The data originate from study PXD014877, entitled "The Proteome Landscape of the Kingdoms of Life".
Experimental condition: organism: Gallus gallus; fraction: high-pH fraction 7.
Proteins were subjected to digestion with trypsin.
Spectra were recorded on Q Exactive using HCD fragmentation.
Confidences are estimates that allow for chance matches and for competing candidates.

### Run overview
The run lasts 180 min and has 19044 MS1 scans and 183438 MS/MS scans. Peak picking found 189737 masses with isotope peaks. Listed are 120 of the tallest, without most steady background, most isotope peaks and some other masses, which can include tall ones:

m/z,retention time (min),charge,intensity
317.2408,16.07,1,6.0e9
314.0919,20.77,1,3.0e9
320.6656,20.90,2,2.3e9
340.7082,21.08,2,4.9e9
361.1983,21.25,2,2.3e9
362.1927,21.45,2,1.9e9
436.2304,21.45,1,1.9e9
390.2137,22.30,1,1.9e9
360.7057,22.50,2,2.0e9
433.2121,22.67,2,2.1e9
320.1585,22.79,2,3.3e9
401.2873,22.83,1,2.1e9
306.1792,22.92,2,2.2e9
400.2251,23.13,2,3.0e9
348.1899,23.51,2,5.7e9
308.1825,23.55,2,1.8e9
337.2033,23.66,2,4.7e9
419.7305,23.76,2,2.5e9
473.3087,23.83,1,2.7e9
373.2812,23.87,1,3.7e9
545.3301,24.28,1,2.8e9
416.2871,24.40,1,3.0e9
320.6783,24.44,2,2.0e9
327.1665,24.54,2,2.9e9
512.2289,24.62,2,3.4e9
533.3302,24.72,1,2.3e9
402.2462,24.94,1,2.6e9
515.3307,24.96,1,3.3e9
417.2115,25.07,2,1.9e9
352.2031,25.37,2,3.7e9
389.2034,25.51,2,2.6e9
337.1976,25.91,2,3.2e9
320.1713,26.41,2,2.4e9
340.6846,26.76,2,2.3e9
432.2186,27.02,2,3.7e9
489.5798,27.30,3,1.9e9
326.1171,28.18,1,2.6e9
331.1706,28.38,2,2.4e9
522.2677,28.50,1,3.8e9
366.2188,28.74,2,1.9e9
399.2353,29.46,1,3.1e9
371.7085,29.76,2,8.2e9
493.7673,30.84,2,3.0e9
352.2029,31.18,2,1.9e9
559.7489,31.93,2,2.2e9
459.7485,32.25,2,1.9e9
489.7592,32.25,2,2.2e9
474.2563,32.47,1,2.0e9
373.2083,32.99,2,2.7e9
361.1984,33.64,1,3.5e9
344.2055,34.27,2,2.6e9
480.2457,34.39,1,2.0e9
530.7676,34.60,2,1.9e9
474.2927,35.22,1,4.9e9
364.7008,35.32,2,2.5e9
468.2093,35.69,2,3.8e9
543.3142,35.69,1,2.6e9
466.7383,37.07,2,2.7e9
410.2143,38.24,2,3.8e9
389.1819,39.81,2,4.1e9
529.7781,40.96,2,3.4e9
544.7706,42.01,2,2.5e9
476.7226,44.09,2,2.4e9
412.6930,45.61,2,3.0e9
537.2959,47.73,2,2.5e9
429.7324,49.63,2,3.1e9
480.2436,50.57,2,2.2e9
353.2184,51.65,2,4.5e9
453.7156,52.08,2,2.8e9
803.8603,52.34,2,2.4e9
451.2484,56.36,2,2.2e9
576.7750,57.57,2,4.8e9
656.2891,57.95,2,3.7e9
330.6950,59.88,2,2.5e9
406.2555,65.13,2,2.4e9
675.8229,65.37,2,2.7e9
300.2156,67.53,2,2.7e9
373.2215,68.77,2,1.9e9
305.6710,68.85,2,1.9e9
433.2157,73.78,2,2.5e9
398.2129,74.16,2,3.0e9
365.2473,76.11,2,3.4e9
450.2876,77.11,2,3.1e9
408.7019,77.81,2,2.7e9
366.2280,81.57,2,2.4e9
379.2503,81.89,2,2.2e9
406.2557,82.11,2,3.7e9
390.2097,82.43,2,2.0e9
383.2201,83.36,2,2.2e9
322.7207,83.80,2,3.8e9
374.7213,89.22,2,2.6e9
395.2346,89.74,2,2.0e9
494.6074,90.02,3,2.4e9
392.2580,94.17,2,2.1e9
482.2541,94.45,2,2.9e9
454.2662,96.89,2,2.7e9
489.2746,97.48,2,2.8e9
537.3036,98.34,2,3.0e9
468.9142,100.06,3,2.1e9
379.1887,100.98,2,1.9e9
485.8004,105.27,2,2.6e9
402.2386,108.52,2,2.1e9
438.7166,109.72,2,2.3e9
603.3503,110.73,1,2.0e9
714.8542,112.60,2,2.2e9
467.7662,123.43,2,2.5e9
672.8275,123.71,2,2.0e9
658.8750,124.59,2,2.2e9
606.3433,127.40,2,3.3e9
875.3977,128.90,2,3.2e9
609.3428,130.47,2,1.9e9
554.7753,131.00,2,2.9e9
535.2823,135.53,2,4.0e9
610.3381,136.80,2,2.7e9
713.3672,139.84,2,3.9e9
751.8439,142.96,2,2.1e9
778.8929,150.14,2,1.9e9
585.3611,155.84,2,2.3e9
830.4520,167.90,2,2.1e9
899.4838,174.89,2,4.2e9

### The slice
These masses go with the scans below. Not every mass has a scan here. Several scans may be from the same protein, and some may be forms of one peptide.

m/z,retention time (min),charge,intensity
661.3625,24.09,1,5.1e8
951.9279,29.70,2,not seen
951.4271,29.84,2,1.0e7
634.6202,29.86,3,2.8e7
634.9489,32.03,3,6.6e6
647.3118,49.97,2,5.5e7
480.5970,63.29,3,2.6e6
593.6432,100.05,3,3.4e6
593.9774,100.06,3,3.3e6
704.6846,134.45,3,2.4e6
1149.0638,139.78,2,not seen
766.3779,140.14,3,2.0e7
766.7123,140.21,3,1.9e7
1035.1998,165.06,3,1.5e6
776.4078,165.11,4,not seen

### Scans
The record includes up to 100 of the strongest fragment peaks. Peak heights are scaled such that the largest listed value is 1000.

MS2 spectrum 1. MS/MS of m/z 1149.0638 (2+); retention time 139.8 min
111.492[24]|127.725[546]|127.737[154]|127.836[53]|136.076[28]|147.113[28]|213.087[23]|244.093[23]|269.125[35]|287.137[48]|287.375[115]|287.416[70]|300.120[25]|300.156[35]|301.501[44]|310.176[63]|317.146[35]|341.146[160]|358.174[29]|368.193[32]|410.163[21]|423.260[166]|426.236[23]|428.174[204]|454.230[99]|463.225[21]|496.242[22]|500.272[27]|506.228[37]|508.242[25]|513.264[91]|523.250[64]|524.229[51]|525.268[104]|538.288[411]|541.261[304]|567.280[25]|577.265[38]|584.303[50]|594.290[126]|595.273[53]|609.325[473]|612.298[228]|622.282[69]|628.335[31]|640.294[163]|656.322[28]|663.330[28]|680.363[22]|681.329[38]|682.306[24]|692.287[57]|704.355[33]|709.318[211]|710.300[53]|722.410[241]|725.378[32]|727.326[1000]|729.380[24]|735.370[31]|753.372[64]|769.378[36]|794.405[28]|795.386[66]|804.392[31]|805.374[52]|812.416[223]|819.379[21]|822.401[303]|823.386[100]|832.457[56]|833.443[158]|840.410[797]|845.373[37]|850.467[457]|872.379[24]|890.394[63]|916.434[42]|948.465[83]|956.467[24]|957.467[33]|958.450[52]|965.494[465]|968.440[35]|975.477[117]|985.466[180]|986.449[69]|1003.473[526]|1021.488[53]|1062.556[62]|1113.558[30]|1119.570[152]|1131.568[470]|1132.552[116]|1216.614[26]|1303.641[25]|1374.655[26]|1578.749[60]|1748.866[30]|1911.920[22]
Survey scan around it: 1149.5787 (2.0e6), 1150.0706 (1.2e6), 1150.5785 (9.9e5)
Interpreted peaks:
m/z 147.113: y1 +K
m/z 1216.614: y10
m/z 1303.641: y11 +S
m/z 1374.655: y12 +A
m/z 1578.749: y14 +GF
m/z 1748.866: y16 +GL
m/z 1911.920: y17 +Y
m/z 956.467: y17^2+
m/z 1113.558: y20^2+ +NTV
m/z 287.137: b3 +ANT
m/z 269.125: b3-18
m/z 368.193: b4-18
m/z 136.076: imm Y
Candidate: ANTVYGLGFASEQHLSQFAEK (fairly high, 90%)

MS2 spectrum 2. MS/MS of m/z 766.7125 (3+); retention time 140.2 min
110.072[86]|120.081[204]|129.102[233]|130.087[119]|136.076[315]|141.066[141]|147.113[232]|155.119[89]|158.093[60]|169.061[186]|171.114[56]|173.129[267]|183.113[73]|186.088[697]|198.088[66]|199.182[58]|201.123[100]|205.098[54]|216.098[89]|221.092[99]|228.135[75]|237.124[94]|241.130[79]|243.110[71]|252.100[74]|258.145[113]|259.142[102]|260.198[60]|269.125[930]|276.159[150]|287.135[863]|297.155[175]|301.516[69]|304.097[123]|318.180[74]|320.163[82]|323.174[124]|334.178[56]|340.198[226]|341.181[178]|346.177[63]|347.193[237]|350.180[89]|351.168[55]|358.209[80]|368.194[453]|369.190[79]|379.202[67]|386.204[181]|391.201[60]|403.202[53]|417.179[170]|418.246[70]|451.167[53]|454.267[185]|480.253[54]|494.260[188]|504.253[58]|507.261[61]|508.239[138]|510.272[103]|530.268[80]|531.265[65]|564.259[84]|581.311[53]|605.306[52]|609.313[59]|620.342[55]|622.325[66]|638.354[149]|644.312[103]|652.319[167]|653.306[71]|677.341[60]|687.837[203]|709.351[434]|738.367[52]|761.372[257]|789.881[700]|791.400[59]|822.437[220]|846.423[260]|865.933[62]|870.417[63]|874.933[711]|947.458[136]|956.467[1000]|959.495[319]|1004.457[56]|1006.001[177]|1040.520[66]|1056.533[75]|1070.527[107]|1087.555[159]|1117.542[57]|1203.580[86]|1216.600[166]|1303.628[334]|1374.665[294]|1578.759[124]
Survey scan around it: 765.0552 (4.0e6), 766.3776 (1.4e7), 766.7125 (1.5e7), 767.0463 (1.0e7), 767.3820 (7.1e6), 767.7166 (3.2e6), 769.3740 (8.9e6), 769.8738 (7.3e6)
Interpreted peaks:
m/z 147.113: y1 +K
m/z 276.159: y2 +E
m/z 347.193: y3 +A
m/z 494.260: y4 +F
m/z 622.325: y5 +Q
m/z 709.351: y6 +S
m/z 822.437: y7 +L
m/z 959.495: y8 +H
m/z 480.253: y8^2+
m/z 1087.555: y9 +Q
m/z 1216.600: y10 +E
m/z 1303.628: y11 +S
m/z 652.319: y11^2+
m/z 1374.665: y12 +A
m/z 687.837: y12^2+
m/z 761.372: y13^2+ +F
m/z 1578.759: y14 +G
m/z 789.881: y14^2+
m/z 846.423: y15^2+ +L
m/z 874.933: y16^2+ +G
m/z 956.467: y17^2+ +Y
m/z 1006.001: y18^2+ +V
m/z 1056.533: y19^2+ +T
m/z 186.088: b2 +AN
m/z 287.135: b3 +T
m/z 386.204: b4 +V
m/z 129.102: y1-18
m/z 130.087: y1-17
m/z 258.145: y2-18
m/z 346.177: y6-18^2+
m/z 1070.527: y9-17
m/z 865.933: y16-18^2+
m/z 947.458: y17-18^2+
m/z 169.061: b2-17
m/z 269.125: b3-18
m/z 368.194: b4-18
m/z 158.093: a2
m/z 259.142: a3
m/z 358.209: a4
m/z 171.114: internal GL
m/z 173.129: internal TV-28
m/z 183.113: internal TV-18
m/z 198.088: internal NT-18
m/z 201.123: internal TV
m/z 205.098: internal GF
m/z 216.098: internal NT
m/z 221.092: internal YG
m/z 228.135: internal GLG
m/z 318.180: internal LGF
m/z 320.163: internal VYG
m/z 334.178: internal YGL
m/z 391.201: internal YGLG
m/z 110.072: imm H
m/z 120.081: imm F
m/z 136.076: imm Y
Candidate: ANTVYGLGFASEQHLSQFAEK isolated at M+1 (high, 99%)

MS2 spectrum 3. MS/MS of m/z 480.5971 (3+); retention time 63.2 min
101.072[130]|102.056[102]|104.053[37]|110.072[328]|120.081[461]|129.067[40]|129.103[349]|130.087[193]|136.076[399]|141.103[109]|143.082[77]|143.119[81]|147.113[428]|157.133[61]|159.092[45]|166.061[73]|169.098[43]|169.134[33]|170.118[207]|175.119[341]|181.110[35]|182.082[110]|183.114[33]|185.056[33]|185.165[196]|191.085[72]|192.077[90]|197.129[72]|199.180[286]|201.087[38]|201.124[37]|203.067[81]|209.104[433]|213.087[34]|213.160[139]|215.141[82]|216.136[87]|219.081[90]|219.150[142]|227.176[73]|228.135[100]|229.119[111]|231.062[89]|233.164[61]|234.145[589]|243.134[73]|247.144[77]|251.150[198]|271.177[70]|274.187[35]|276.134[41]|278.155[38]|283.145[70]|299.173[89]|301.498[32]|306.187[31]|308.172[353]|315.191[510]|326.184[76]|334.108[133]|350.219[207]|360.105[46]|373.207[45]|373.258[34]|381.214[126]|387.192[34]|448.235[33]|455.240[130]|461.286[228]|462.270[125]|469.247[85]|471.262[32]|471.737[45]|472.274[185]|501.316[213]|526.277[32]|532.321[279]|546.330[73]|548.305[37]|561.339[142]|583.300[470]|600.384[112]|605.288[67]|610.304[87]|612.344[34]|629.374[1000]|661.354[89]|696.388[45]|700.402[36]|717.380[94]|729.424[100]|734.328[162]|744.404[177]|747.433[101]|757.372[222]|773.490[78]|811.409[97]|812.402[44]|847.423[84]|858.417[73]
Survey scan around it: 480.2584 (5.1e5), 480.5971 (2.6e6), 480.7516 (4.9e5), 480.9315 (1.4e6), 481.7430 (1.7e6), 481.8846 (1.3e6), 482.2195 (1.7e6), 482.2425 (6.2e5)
Interpreted peaks:
m/z 175.119: y1 +R
m/z 461.286: y3 +TK[+57.0215]
m/z 532.321: y4 +A
m/z 629.374: y5 +P
m/z 315.191: y5^2+
m/z 744.404: y6 +D
m/z 209.104: b2 +AH
m/z 308.172: b3 +V
m/z 455.240: b4 +F
m/z 583.300: b5 +Q
m/z 696.388: b6 +I
m/z 811.409: b7 +D
m/z 612.344: y5-17
m/z 306.187: y5-18^2+
m/z 283.145: b5-18^2+
m/z 181.110: a2
m/z 101.072: imm Q
m/z 110.072: imm H
m/z 120.081: imm F
Candidate: AHVFQIDPATK[+57.0215]R (medium, 75%); anything else (very low, 25%)

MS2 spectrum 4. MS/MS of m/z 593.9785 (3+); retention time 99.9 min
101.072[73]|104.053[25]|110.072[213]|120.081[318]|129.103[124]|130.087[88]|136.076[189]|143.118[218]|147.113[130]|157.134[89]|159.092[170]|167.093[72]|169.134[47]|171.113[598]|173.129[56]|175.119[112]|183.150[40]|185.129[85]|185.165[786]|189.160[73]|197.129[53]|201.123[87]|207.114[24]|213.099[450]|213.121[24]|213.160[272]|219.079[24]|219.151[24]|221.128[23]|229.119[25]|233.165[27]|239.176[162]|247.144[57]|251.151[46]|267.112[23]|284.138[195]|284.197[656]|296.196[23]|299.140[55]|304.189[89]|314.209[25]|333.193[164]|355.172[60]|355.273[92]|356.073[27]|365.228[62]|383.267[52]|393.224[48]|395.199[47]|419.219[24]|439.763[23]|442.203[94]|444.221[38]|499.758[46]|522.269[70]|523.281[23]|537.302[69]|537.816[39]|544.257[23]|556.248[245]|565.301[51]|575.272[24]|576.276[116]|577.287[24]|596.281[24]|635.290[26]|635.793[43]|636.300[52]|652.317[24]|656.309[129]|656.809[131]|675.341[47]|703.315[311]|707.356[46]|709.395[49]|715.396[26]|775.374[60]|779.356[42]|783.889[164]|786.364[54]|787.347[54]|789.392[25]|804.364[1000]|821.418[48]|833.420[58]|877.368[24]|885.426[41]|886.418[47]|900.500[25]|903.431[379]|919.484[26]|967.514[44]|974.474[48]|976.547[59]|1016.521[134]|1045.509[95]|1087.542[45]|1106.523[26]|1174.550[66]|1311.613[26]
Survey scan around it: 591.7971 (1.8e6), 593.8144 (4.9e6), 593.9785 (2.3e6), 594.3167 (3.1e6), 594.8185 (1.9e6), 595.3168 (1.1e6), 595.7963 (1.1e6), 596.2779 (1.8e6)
Interpreted peaks:
m/z 147.113: y1 +K
m/z 333.193: y2 +W
m/z 576.276: y4 +DQ
m/z 675.341: y5 +V
m/z 789.392: y6 +N
m/z 395.199: y6^2+
m/z 974.474: y8 +NA
m/z 1045.509: y9 +A
m/z 1174.550: y10 +E
m/z 1311.613: y11 +H
m/z 656.309: y11^2+
m/z 783.889: y14^2+ +AAL
m/z 833.420: y15^2+ +V
m/z 213.160: b2 +LV
m/z 284.197: b3 +A
m/z 129.103: y1-18
m/z 130.087: y1-17
m/z 444.221: y3-17
m/z 775.374: y14-17^2+
m/z 1087.542: b11-17
m/z 185.165: a2
m/z 393.224: internal AALH
m/z 101.072: imm Q
m/z 110.072: imm H
m/z 159.092: imm W
m/z 656.809: y11^2+ isotope
Candidate: LVAALHEANANVDQWK isolated at M+1 (medium, 80%); LVAALHEAANNVDQWK isolated at M+1 (very low, 15%)

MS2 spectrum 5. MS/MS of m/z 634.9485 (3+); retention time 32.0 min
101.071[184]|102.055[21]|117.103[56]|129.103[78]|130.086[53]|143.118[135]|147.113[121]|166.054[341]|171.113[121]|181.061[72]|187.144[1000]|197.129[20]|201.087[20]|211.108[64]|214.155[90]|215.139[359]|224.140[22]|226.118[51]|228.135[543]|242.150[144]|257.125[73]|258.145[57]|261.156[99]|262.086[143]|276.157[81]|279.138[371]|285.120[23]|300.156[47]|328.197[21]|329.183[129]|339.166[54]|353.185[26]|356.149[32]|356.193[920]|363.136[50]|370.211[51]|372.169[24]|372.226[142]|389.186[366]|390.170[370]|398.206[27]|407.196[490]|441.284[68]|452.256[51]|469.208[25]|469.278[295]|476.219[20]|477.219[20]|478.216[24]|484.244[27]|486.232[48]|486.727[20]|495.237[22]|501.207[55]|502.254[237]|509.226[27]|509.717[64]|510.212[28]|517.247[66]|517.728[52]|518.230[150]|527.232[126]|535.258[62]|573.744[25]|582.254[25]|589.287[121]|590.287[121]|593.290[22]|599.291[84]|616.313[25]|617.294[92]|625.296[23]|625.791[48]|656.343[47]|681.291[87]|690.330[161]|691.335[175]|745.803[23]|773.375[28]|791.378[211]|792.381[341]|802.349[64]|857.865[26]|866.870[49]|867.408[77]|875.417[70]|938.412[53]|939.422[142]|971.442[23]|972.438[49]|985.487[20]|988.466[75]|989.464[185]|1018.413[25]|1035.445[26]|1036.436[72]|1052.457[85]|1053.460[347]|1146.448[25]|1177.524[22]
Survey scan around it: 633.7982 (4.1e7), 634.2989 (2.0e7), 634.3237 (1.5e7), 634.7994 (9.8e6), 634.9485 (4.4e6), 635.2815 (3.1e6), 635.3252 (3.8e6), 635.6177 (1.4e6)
Interpreted peaks:
m/z 147.113: y1 +K
m/z 261.156: y2 +N
m/z 1018.413: y9
m/z 509.717: y9^2+
m/z 573.744: y11^2+ +GA
m/z 681.291: y13^2+ +SQ
m/z 745.803: y14^2+ +E
m/z 802.349: y15^2+ +L
m/z 866.870: y16^2+ +E
m/z 171.113: b2 +VA
m/z 300.156: b3 +E
m/z 129.103: y1-18
m/z 130.086: y1-17
m/z 857.865: y16-18^2+
m/z 143.118: a2
m/z 101.071: imm Q
m/z 102.055: imm E
Candidate: VAELESQGAHDSSSEN[+0.9840]NK (very low, 35%); VAELESQGAHDSSSENN[+0.9840]K (very low, 5%); anything else (low, 60%)

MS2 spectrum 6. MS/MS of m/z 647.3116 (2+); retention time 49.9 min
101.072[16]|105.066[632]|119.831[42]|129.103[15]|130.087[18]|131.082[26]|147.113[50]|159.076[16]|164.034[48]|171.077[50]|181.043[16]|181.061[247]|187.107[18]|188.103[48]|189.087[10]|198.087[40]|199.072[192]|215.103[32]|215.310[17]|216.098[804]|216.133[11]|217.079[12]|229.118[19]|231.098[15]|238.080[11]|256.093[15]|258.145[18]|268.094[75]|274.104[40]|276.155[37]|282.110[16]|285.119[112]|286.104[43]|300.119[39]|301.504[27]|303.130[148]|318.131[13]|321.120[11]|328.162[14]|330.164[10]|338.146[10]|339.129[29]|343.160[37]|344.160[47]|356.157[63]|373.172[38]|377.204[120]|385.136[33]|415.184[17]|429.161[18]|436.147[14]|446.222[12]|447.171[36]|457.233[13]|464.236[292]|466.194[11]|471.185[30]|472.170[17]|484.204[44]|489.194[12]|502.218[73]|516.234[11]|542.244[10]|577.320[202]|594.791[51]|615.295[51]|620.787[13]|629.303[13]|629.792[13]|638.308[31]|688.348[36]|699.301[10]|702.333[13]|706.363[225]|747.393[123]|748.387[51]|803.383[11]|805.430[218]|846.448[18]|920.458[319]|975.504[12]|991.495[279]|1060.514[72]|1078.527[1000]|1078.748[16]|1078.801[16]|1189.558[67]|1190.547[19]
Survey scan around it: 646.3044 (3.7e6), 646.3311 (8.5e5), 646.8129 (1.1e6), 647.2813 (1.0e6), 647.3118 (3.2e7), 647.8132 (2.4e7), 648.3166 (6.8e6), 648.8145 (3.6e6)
Interpreted peaks:
m/z 147.113: y1 +K
m/z 276.155: y2 +E
m/z 377.204: y3 +T
m/z 464.236: y4 +S
m/z 577.320: y5 +I
m/z 706.363: y6 +E
m/z 805.430: y7 +V
m/z 920.458: y8 +D
m/z 991.495: y9 +A
m/z 1078.527: y10 +S
m/z 216.098: b2 +SQ
m/z 303.130: b3 +S
m/z 489.194: b5 +AD
m/z 129.103: y1-18
m/z 130.087: y1-17
m/z 258.145: y2-18
m/z 446.222: y4-18
m/z 688.348: y6-18
m/z 1060.514: y10-18
m/z 1189.558: y11-17
m/z 594.791: y11-18^2+
m/z 198.087: b2-18
m/z 199.072: b2-17
m/z 285.119: b3-18
m/z 286.104: b3-17
m/z 356.157: b4-18
m/z 471.185: b5-18
m/z 472.170: b5-17
m/z 699.301: b7-18
m/z 188.103: a2
m/z 638.308: precursor-18^2+
m/z 131.082: internal SA-28
m/z 159.076: internal SA
m/z 171.077: internal ST-18
m/z 187.107: internal DV-28
m/z 189.087: internal ST
m/z 215.103: internal DV
m/z 229.118: internal VE
m/z 231.098: internal TE
m/z 256.093: internal SAD-18
m/z 274.104: internal SAD
m/z 300.119: internal STE-18
m/z 318.131: internal STE
m/z 330.164: internal EIS
m/z 373.172: internal SADV
m/z 415.184: internal ADVE
m/z 457.233: internal DVEI
m/z 101.072: imm Q
Candidate: SQSADVEISTEK (high, 99%)

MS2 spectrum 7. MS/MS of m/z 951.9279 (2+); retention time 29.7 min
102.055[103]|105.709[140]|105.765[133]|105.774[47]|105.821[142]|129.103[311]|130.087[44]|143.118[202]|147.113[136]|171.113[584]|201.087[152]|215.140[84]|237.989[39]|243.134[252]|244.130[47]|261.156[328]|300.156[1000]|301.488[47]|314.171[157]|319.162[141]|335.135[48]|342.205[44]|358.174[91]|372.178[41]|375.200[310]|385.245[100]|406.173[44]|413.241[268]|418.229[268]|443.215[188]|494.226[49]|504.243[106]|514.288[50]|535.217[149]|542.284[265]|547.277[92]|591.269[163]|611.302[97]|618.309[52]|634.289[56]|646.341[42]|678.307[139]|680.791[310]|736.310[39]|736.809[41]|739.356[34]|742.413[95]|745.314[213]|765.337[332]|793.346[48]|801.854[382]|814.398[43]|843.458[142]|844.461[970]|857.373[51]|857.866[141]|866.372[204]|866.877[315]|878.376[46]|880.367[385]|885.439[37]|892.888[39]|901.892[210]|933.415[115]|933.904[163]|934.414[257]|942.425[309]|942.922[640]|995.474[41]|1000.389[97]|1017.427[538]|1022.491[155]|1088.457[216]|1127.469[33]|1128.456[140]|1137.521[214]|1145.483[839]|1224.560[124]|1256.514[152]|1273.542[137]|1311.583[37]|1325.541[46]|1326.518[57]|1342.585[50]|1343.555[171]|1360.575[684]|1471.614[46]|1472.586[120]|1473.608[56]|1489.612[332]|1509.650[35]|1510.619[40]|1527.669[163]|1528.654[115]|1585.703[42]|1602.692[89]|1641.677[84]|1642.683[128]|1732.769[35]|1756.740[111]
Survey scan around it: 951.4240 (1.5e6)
Interpreted peaks:
m/z 147.113: y1 +K
m/z 261.156: y2 +N
m/z 375.200: y3 +N
m/z 504.243: y4 +E
m/z 591.269: y5 +S
m/z 678.307: y6 +S
m/z 765.337: y7 +S
m/z 880.367: y8 +D
m/z 1017.427: y9 +H
m/z 1088.457: y10 +A
m/z 1145.483: y11 +G
m/z 1273.542: y12 +Q
m/z 1360.575: y13 +S
m/z 680.791: y13^2+
m/z 1489.612: y14 +E
m/z 745.314: y14^2+
m/z 1602.692: y15 +L
m/z 801.854: y15^2+
m/z 866.372: y16^2+ +E
m/z 901.892: y17^2+ +A
m/z 171.113: b2 +VA
m/z 300.156: b3 +E
m/z 413.241: b4 +L
m/z 542.284: b5 +E
m/z 814.398: b8 +SQG
m/z 885.439: b9 +A
m/z 1022.491: b10 +H
m/z 1137.521: b11 +D
m/z 1224.560: b12 +S
m/z 1311.583: b13 +S
m/z 1527.669: b15 +SE
m/z 878.376: b17^2+ +NN
m/z 129.103: y1-18
m/z 130.087: y1-17
m/z 244.130: y2-17
m/z 358.174: y3-17
m/z 1000.389: y9-17
m/z 1127.469: y11-18
m/z 1128.456: y11-17
m/z 1256.514: y12-17
m/z 1343.555: y13-17
m/z 1471.614: y14-18
m/z 1472.586: y14-17
m/z 736.310: y14-18^2+
m/z 793.346: y15-17^2+
m/z 857.373: y16-18^2+
m/z 857.866: y16-17^2+
m/z 892.888: y17-18^2+
m/z 611.302: b6-18
m/z 739.356: b7-18
m/z 1509.650: b15-18
m/z 1510.619: b15-17
m/z 143.118: a2
m/z 385.245: a4
m/z 514.288: a5
m/z 942.425: precursor-18^2+
m/z 942.922: precursor-17^2+
m/z 201.087: internal AE
m/z 215.140: internal EL-28
m/z 243.134: internal EL
m/z 314.171: internal AEL
m/z 372.178: internal ELE
m/z 443.215: internal AELE
m/z 102.055: imm E
m/z 736.809: y14-18^2+ isotope
m/z 866.877: y16^2+ isotope
Candidate: VAELESQGAHDSSSENNK isolated at M+1 (high, 99%)

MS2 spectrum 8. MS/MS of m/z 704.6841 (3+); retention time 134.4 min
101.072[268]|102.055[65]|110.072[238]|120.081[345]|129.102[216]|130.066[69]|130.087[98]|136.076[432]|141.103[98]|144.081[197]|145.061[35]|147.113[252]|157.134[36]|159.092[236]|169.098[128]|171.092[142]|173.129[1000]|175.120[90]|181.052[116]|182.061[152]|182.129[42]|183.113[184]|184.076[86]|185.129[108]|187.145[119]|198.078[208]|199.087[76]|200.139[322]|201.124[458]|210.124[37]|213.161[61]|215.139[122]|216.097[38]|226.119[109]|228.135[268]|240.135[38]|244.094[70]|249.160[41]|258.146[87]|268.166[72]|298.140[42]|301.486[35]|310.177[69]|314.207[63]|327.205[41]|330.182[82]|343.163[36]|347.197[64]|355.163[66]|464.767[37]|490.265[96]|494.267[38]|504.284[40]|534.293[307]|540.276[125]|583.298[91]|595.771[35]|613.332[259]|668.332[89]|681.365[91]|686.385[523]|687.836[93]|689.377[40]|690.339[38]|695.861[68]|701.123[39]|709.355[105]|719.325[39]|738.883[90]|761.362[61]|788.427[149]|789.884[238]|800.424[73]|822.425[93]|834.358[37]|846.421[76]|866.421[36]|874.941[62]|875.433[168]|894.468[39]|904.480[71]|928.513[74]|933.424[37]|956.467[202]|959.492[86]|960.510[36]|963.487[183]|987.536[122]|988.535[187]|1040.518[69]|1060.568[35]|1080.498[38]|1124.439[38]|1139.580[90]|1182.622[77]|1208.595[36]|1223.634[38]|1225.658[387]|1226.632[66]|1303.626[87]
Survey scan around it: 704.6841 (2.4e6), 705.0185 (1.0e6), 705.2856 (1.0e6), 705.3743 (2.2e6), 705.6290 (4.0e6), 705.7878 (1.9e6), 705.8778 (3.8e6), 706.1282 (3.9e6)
Relative to scan 1, the neutral mass is about 185.08 Da lighter. Shared peaks include scan 1's y1, y11 and y17^2+.
Interpreted peaks:
m/z 147.113: y1 +K
m/z 347.197: y3 +AE
m/z 494.267: y4 +F
m/z 709.355: y6 +SQ
m/z 822.425: y7 +L
m/z 959.492: y8 +H
m/z 1303.626: y11 +SEQ
m/z 687.836: y12^2+ +A
m/z 761.362: y13^2+ +F
m/z 789.884: y14^2+ +G
m/z 846.421: y15^2+ +L
m/z 874.941: y16^2+ +G
m/z 956.467: y17^2+ +Y
m/z 201.124: b2 +TV
m/z 534.293: b5 +YGL
m/z 129.102: y1-18
m/z 130.087: y1-17
m/z 258.146: y2-18
m/z 130.066: y2-17^2+
m/z 866.421: y16-17^2+
m/z 183.113: b2-18
m/z 173.129: a2
m/z 228.135: internal GLG
m/z 101.072: imm Q
m/z 102.055: imm E
m/z 110.072: imm H
m/z 120.081: imm F
m/z 136.076: imm Y
Candidate: TVYGLGFASEQHLSQFAEK (high, 99%)

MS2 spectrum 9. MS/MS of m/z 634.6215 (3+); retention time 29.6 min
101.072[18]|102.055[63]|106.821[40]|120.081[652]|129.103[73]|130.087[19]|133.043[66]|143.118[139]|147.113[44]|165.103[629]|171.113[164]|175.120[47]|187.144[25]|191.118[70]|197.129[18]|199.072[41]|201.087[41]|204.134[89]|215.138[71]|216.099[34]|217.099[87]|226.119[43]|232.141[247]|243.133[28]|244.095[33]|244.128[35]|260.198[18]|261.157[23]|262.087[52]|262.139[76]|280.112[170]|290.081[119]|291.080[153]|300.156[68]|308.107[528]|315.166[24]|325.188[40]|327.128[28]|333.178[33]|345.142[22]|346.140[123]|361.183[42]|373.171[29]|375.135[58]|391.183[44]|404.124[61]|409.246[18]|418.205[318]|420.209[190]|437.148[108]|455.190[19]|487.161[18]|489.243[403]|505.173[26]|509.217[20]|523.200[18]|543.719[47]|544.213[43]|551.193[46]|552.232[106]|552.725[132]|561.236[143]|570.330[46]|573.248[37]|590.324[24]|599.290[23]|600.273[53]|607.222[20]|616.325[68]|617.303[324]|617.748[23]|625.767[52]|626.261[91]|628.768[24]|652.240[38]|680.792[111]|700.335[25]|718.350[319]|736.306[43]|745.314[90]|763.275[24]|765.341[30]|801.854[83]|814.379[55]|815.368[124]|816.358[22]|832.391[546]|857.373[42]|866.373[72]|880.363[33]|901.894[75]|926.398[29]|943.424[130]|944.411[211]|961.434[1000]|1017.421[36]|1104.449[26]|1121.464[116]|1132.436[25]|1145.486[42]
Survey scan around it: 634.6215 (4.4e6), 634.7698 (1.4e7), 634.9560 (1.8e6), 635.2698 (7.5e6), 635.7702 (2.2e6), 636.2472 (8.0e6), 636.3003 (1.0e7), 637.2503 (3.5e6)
Interpreted peaks:
m/z 147.113: y1 +K
m/z 261.157: y2 +N
m/z 765.341: y7
m/z 880.363: y8 +D
m/z 1017.421: y9 +H
m/z 509.217: y9^2+
m/z 1145.486: y11 +GA
m/z 573.248: y11^2+
m/z 680.792: y13^2+ +SQ
m/z 745.314: y14^2+ +E
m/z 801.854: y15^2+ +L
m/z 866.373: y16^2+ +E
m/z 901.894: y17^2+ +A
m/z 171.113: b2 +VA
m/z 300.156: b3 +E
m/z 129.103: y1-18
m/z 130.087: y1-17
m/z 244.128: y2-17
m/z 628.768: y12-17^2+
m/z 736.306: y14-18^2+
m/z 857.373: y16-18^2+
m/z 143.118: a2
m/z 101.072: imm Q
m/z 102.055: imm E
Candidate: VAELESQGAHDSSSENNK (fairly high, 90%)
Another precursor seems to contribute: FC[+57.0215]ENTQAGEGR, 2+, precursor 634.77. Ions: y1 175.120, y2 232.141, b2 308.107, y3 361.183, y4 418.205, b3 437.148, y5 489.243, b4 551.193, y6 617.303, b5 652.240, y7 718.350, y8 832.391, y9 961.434, y10 1121.464

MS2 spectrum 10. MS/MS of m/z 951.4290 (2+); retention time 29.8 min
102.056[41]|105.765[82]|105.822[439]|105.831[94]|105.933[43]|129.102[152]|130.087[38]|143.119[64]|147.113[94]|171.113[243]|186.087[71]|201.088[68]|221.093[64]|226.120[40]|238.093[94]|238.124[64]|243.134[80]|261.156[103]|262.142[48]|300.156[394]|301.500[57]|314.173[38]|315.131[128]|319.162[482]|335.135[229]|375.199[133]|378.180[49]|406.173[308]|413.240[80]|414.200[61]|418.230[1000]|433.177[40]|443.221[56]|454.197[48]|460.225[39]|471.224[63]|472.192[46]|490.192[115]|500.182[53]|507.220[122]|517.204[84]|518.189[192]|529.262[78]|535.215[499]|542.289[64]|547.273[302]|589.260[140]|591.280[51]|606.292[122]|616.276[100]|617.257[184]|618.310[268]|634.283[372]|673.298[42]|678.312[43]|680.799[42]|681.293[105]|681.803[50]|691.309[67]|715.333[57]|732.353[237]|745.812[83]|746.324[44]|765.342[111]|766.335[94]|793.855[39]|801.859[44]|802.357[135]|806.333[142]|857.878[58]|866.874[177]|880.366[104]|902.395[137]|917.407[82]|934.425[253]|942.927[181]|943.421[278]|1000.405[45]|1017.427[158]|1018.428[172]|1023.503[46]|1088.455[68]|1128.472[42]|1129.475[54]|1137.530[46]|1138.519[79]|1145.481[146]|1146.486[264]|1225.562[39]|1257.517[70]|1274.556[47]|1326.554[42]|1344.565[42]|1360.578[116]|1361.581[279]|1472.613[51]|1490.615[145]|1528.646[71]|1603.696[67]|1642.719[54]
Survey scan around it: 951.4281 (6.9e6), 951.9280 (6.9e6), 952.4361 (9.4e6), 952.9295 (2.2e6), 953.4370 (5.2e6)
Same neutral mass as scan 9, at another charge and at about the same time. Shared peaks include that scan's y1, y2, y7, y8, y9, y11, y13^2+ and y15^2+.
Interpreted peaks:
m/z 147.113: y1 +K
m/z 261.156: y2 +N
m/z 375.199: y3 +N
m/z 591.280: y5 +SE
m/z 678.312: y6 +S
m/z 765.342: y7 +S
m/z 880.366: y8 +D
m/z 1017.427: y9 +H
m/z 1088.455: y10 +A
m/z 1145.481: y11 +G
m/z 1360.578: y13 +SQ
m/z 680.799: y13^2+
m/z 801.859: y15^2+ +LE
m/z 171.113: b2 +VA
m/z 300.156: b3 +E
m/z 413.240: b4 +L
m/z 542.289: b5 +E
m/z 1137.530: b11
m/z 129.102: y1-18
m/z 130.087: y1-17
m/z 1000.405: y9-17
m/z 1128.472: y11-17
m/z 1472.613: y14-17
m/z 691.309: b14-17^2+
m/z 143.119: a2
m/z 942.927: precursor-17^2+
m/z 102.056: imm E
m/z 943.421: precursor-17^2+ isotope
m/z 1018.428: y9 isotope
m/z 1129.475: y11-17 isotope
Candidate: VAELESQGAHDSSSENNK (high, 99%)

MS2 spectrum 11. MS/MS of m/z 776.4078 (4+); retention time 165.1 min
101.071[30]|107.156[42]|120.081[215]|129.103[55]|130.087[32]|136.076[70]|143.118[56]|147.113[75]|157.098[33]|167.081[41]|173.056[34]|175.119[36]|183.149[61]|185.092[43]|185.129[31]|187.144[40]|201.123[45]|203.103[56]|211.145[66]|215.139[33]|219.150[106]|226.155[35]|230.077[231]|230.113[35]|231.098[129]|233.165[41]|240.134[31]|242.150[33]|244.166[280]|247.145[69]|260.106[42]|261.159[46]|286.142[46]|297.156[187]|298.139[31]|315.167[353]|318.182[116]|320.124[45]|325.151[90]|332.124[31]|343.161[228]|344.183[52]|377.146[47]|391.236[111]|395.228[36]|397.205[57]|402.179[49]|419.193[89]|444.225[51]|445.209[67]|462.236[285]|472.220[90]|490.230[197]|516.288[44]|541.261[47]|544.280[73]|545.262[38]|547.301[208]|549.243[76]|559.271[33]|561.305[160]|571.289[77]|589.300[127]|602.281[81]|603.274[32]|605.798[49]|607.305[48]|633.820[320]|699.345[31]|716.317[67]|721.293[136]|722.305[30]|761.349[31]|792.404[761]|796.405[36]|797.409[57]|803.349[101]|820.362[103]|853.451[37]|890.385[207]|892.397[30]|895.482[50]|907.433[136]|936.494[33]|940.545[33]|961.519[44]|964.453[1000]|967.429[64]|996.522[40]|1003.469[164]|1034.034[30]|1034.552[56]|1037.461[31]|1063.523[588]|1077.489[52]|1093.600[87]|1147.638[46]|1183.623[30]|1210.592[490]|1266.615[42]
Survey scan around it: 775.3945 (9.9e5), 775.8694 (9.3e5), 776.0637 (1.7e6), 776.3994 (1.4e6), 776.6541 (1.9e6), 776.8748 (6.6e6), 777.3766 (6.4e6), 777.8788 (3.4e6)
Interpreted peaks:
m/z 147.113: y1 +K
m/z 545.262: y5
m/z 602.281: y6 +G
m/z 716.317: y7 +N
m/z 803.349: y8 +S
m/z 402.179: y8^2+
m/z 890.385: y9 +S
m/z 1003.469: y10 +I
m/z 607.305: y12^2+ +PI
m/z 699.345: y14^2+ +PS
m/z 231.098: b2 +TE
m/z 344.183: b3 +L
m/z 559.271: b5 +TN
m/z 853.451: b16^2+
m/z 129.103: y1-18
m/z 130.087: y1-17
m/z 796.405: y16-18^2+
m/z 541.261: b5-18
m/z 936.494: b18-18^2+
m/z 203.103: a2
m/z 101.071: imm Q
Candidate: TELTNPALSITSHQVLPSPIISSNGPGEDK (fairly high, 90%)

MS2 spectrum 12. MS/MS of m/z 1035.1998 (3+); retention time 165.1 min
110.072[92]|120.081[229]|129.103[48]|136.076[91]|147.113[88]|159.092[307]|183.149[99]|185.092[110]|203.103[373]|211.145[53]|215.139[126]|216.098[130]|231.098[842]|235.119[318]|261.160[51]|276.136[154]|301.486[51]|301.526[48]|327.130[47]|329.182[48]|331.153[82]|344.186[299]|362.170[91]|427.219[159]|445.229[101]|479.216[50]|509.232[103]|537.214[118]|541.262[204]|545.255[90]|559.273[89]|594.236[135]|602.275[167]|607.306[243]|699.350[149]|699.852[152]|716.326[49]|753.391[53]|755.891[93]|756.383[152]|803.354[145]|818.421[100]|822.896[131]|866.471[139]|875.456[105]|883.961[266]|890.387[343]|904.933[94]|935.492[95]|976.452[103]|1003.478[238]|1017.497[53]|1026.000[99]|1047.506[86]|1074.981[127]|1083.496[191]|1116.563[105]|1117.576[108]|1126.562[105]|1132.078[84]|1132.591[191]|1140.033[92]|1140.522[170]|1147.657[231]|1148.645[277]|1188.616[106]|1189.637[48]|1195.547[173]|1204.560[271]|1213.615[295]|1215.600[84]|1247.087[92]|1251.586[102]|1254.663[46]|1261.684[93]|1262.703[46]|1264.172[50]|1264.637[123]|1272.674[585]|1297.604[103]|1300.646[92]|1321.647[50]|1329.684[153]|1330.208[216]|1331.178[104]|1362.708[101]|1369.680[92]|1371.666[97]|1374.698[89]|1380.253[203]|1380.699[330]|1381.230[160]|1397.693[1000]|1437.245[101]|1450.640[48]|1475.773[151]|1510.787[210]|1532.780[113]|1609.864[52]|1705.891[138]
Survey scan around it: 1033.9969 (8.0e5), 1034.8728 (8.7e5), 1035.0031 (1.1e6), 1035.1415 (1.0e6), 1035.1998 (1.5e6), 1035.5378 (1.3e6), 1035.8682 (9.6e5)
Interpreted peaks:
m/z 147.113: y1 +K
m/z 545.255: y5
m/z 602.275: y6 +G
m/z 716.326: y7 +N
m/z 803.354: y8 +S
m/z 890.387: y9 +S
m/z 1003.478: y10 +I
m/z 1116.563: y11 +I
m/z 1213.615: y12 +P
m/z 607.306: y12^2+
m/z 1300.646: y13 +S
m/z 1397.693: y14 +P
m/z 699.350: y14^2+
m/z 1510.787: y15 +L
m/z 755.891: y15^2+
m/z 1609.864: y16 +V
m/z 1132.078: y22^2+
m/z 1188.616: y23^2+ +L
m/z 1272.674: y25^2+ +PA
m/z 1329.684: y26^2+ +N
m/z 231.098: b2 +TE
m/z 344.186: b3 +L
m/z 445.229: b4 +T
m/z 559.273: b5 +N
m/z 1705.891: b16
m/z 129.103: y1-18
m/z 1264.172: y25-17^2+
m/z 427.219: b4-18
m/z 541.262: b5-18
m/z 1475.773: b14-18
m/z 203.103: a2
m/z 183.149: internal LP-28
m/z 185.092: internal PS
m/z 211.145: internal LP
m/z 215.139: internal LT
m/z 216.098: internal TN
m/z 329.182: internal LTN
m/z 110.072: imm H
m/z 699.852: y14^2+ isotope
m/z 1117.576: y11 isotope
Candidate: TELTNPALSITSHQVLPSPIISSNGPGEDK isolated at M+1 (high, 98%)

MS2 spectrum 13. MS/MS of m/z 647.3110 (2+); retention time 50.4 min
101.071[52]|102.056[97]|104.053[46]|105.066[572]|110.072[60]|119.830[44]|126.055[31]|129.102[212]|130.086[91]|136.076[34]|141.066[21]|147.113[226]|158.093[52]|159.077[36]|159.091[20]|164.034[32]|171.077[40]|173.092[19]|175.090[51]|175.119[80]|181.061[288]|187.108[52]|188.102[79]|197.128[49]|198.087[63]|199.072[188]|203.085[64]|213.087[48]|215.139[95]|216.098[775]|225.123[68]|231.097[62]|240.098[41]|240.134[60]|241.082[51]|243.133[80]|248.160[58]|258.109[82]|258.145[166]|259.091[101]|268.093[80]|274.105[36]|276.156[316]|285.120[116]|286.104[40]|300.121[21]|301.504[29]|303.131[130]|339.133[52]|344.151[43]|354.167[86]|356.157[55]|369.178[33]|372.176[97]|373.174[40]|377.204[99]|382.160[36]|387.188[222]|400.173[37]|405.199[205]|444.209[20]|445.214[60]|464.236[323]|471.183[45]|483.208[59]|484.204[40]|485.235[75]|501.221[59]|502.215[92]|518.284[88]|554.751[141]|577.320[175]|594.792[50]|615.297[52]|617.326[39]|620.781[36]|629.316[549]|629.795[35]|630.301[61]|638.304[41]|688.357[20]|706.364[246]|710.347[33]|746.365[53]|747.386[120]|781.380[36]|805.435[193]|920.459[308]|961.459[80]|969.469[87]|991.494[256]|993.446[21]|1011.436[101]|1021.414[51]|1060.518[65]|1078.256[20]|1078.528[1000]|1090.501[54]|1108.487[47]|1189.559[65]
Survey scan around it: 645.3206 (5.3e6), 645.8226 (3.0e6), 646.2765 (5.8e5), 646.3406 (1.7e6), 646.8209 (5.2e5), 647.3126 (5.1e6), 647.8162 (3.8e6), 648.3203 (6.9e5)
The same precursor as scan 6. Recurring here: scan 6's y3, y4, y5, y6, y7, y8, y9 and y10.
Interpreted peaks:
m/z 147.113: y1 +K
m/z 276.156: y2 +E
m/z 377.204: y3 +T
m/z 464.236: y4 +S
m/z 577.320: y5 +I
m/z 706.364: y6 +E
m/z 805.435: y7 +V
m/z 920.459: y8 +D
m/z 991.494: y9 +A
m/z 1078.528: y10 +S
m/z 216.098: b2 +SQ
m/z 303.131: b3 +S
m/z 129.102: y1-18
m/z 130.086: y1-17
m/z 258.145: y2-18
m/z 688.357: y6-18
m/z 1060.518: y10-18
m/z 1189.559: y11-17
m/z 594.792: y11-18^2+
m/z 198.087: b2-18
m/z 199.072: b2-17
m/z 285.120: b3-18
m/z 286.104: b3-17
m/z 356.157: b4-18
m/z 471.183: b5-18
m/z 188.102: a2
m/z 638.304: precursor-18^2+
m/z 141.066: internal SA-18
m/z 159.077: internal SA
m/z 213.087: internal TE-18
m/z 215.139: internal EI-28
m/z 225.123: internal EI-18
m/z 231.097: internal TE
m/z 243.133: internal EI
m/z 274.105: internal SAD
m/z 373.174: internal SADV
m/z 101.071: imm Q
m/z 102.056: imm E
Candidate: SQSADVEISTEK (high, 99%)

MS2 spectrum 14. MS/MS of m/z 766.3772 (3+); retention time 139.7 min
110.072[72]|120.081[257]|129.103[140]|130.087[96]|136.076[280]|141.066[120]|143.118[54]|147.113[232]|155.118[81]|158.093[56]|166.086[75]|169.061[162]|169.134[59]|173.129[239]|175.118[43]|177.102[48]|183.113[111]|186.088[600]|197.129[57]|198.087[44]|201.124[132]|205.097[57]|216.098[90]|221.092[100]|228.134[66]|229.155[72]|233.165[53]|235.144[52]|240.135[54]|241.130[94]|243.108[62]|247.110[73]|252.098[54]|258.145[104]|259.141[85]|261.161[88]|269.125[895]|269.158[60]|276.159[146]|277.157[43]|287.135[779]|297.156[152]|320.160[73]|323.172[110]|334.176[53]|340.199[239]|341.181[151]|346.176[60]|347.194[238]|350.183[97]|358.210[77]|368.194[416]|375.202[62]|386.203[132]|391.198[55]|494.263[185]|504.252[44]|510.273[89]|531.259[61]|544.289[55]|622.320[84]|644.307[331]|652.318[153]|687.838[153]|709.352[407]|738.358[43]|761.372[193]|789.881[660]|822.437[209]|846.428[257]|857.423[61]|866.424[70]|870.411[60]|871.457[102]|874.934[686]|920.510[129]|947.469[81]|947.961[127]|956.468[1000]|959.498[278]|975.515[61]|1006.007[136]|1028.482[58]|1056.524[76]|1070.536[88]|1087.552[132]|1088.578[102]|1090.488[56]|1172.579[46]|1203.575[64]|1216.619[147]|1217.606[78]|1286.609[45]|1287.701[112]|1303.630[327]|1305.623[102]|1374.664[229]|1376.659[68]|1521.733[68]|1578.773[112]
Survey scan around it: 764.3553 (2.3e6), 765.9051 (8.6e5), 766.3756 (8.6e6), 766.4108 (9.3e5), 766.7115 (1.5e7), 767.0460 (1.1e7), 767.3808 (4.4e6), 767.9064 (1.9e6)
Same neutral mass as scan 1, at another charge and at about the same time. The peaks in common include scan 1's b3, y1, y11, y12, y14 and y17^2+.
Interpreted peaks:
m/z 147.113: y1 +K
m/z 276.159: y2 +E
m/z 347.194: y3 +A
m/z 494.263: y4 +F
m/z 622.320: y5 +Q
m/z 709.352: y6 +S
m/z 822.437: y7 +L
m/z 959.498: y8 +H
m/z 1087.552: y9 +Q
m/z 1303.630: y11 +SE
m/z 652.318: y11^2+
m/z 1374.664: y12 +A
m/z 687.838: y12^2+
m/z 1521.733: y13 +F
m/z 761.372: y13^2+
m/z 1578.773: y14 +G
m/z 789.881: y14^2+
m/z 846.428: y15^2+ +L
m/z 874.934: y16^2+ +G
m/z 956.468: y17^2+ +Y
m/z 1006.007: y18^2+ +V
m/z 1056.524: y19^2+ +T
m/z 186.088: b2 +AN
m/z 287.135: b3 +T
m/z 386.203: b4 +V
m/z 738.358: b14^2+
m/z 129.103: y1-18
m/z 130.087: y1-17
m/z 258.145: y2-18
m/z 346.176: y6-18^2+
m/z 1070.536: y9-17
m/z 1286.609: y11-17
m/z 866.424: y16-17^2+
m/z 947.469: y17-18^2+
m/z 947.961: y17-17^2+
m/z 169.061: b2-17
m/z 269.125: b3-18
m/z 368.194: b4-18
m/z 531.259: b5-18
m/z 158.093: a2
m/z 259.141: a3
m/z 358.210: a4
m/z 173.129: internal TV-28
m/z 177.102: internal GF-28
m/z 183.113: internal TV-18
m/z 198.087: internal NT-18
m/z 201.124: internal TV
m/z 205.097: internal GF
m/z 216.098: internal NT
m/z 221.092: internal YG
m/z 228.134: internal GLG
m/z 320.160: internal VYG
m/z 334.176: internal YGL
m/z 375.202: internal GLGF
m/z 391.198: internal YGLG
m/z 110.072: imm H
m/z 120.081: imm F
m/z 136.076: imm Y
Candidate: ANTVYGLGFASEQHLSQFAEK (high, 99%)

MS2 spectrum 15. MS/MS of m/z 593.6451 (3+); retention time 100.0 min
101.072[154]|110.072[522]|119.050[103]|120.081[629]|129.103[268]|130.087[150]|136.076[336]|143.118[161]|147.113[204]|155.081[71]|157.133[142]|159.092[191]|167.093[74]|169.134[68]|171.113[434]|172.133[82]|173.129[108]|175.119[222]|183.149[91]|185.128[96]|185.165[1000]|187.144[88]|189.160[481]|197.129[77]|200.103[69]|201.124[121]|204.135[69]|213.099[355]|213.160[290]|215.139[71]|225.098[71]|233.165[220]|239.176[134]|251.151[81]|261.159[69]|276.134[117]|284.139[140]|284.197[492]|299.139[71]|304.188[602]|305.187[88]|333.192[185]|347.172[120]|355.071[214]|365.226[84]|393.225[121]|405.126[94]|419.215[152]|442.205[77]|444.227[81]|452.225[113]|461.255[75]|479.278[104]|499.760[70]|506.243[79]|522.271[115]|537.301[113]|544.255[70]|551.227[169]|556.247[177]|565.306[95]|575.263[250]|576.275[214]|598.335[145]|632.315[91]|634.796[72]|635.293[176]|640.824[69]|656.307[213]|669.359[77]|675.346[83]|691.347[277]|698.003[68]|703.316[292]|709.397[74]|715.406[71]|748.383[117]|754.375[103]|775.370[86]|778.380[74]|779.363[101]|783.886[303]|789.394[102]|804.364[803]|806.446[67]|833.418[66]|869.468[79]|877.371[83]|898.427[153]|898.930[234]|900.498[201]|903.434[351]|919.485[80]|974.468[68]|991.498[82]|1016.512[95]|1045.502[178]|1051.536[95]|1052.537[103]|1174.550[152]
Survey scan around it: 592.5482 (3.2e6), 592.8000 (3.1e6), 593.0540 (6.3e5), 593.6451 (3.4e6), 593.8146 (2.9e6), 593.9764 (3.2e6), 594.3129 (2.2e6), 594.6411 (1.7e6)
Interpreted peaks:
m/z 147.113: y1 +K
m/z 333.192: y2 +W
m/z 461.255: y3 +Q
m/z 576.275: y4 +D
m/z 675.346: y5 +V
m/z 789.394: y6 +N
m/z 974.468: y8 +NA
m/z 1045.502: y9 +A
m/z 1174.550: y10 +E
m/z 656.307: y11^2+ +H
m/z 783.886: y14^2+ +AAL
m/z 833.418: y15^2+ +V
m/z 213.160: b2 +LV
m/z 284.197: b3 +A
m/z 129.103: y1-18
m/z 130.087: y1-17
m/z 444.227: y3-17
m/z 775.370: y14-17^2+
m/z 185.165: a2
m/z 393.225: internal AALH
m/z 101.072: imm Q
m/z 110.072: imm H
m/z 159.092: imm W
Candidate: LVAALHEANANVDQWK (high, 98%)

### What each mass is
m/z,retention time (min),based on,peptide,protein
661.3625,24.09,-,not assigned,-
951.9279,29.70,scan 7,VAELESQGAHDSSSENNK isolated at M+1,HOMER3
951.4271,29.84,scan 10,VAELESQGAHDSSSENNK,HOMER3
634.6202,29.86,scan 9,VAELESQGAHDSSSENNK,HOMER3
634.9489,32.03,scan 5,VAELESQGAHDSSSEN[+0.9840]NK (only a guess),"HOMER3, if the peptide is right"
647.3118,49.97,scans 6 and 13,SQSADVEISTEK,HOMER3
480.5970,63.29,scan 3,AHVFQIDPATK[+57.0215]R (uncertain),"HOMER3, if the peptide is right"
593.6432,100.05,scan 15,LVAALHEANANVDQWK,HOMER3
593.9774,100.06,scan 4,LVAALHEANANVDQWK isolated at M+1 (uncertain),"HOMER3, if the peptide is right"
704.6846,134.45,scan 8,TVYGLGFASEQHLSQFAEK,HOMER3
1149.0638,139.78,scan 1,ANTVYGLGFASEQHLSQFAEK,HOMER3
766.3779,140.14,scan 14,ANTVYGLGFASEQHLSQFAEK,HOMER3
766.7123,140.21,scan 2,ANTVYGLGFASEQHLSQFAEK isolated at M+1,HOMER3
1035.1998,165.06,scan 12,TELTNPALSITSHQVLPSPIISSNGPGEDK isolated at M+1,HOMER3
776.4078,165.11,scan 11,TELTNPALSITSHQVLPSPIISSNGPGEDK,HOMER3

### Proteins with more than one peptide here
- Scans 1, 2, 6, 7, 8, 9, 10, 11, 12, 13, 14 and 15: 6 peptides of Homer scaffold protein 3 (HOMER3, A0A8V1AA25). These scans cover residues 94-114, 133-162, 166-177, 208-223 and 240-257 of its 365 residues. Scans 3, 4 and 5 may belong here too.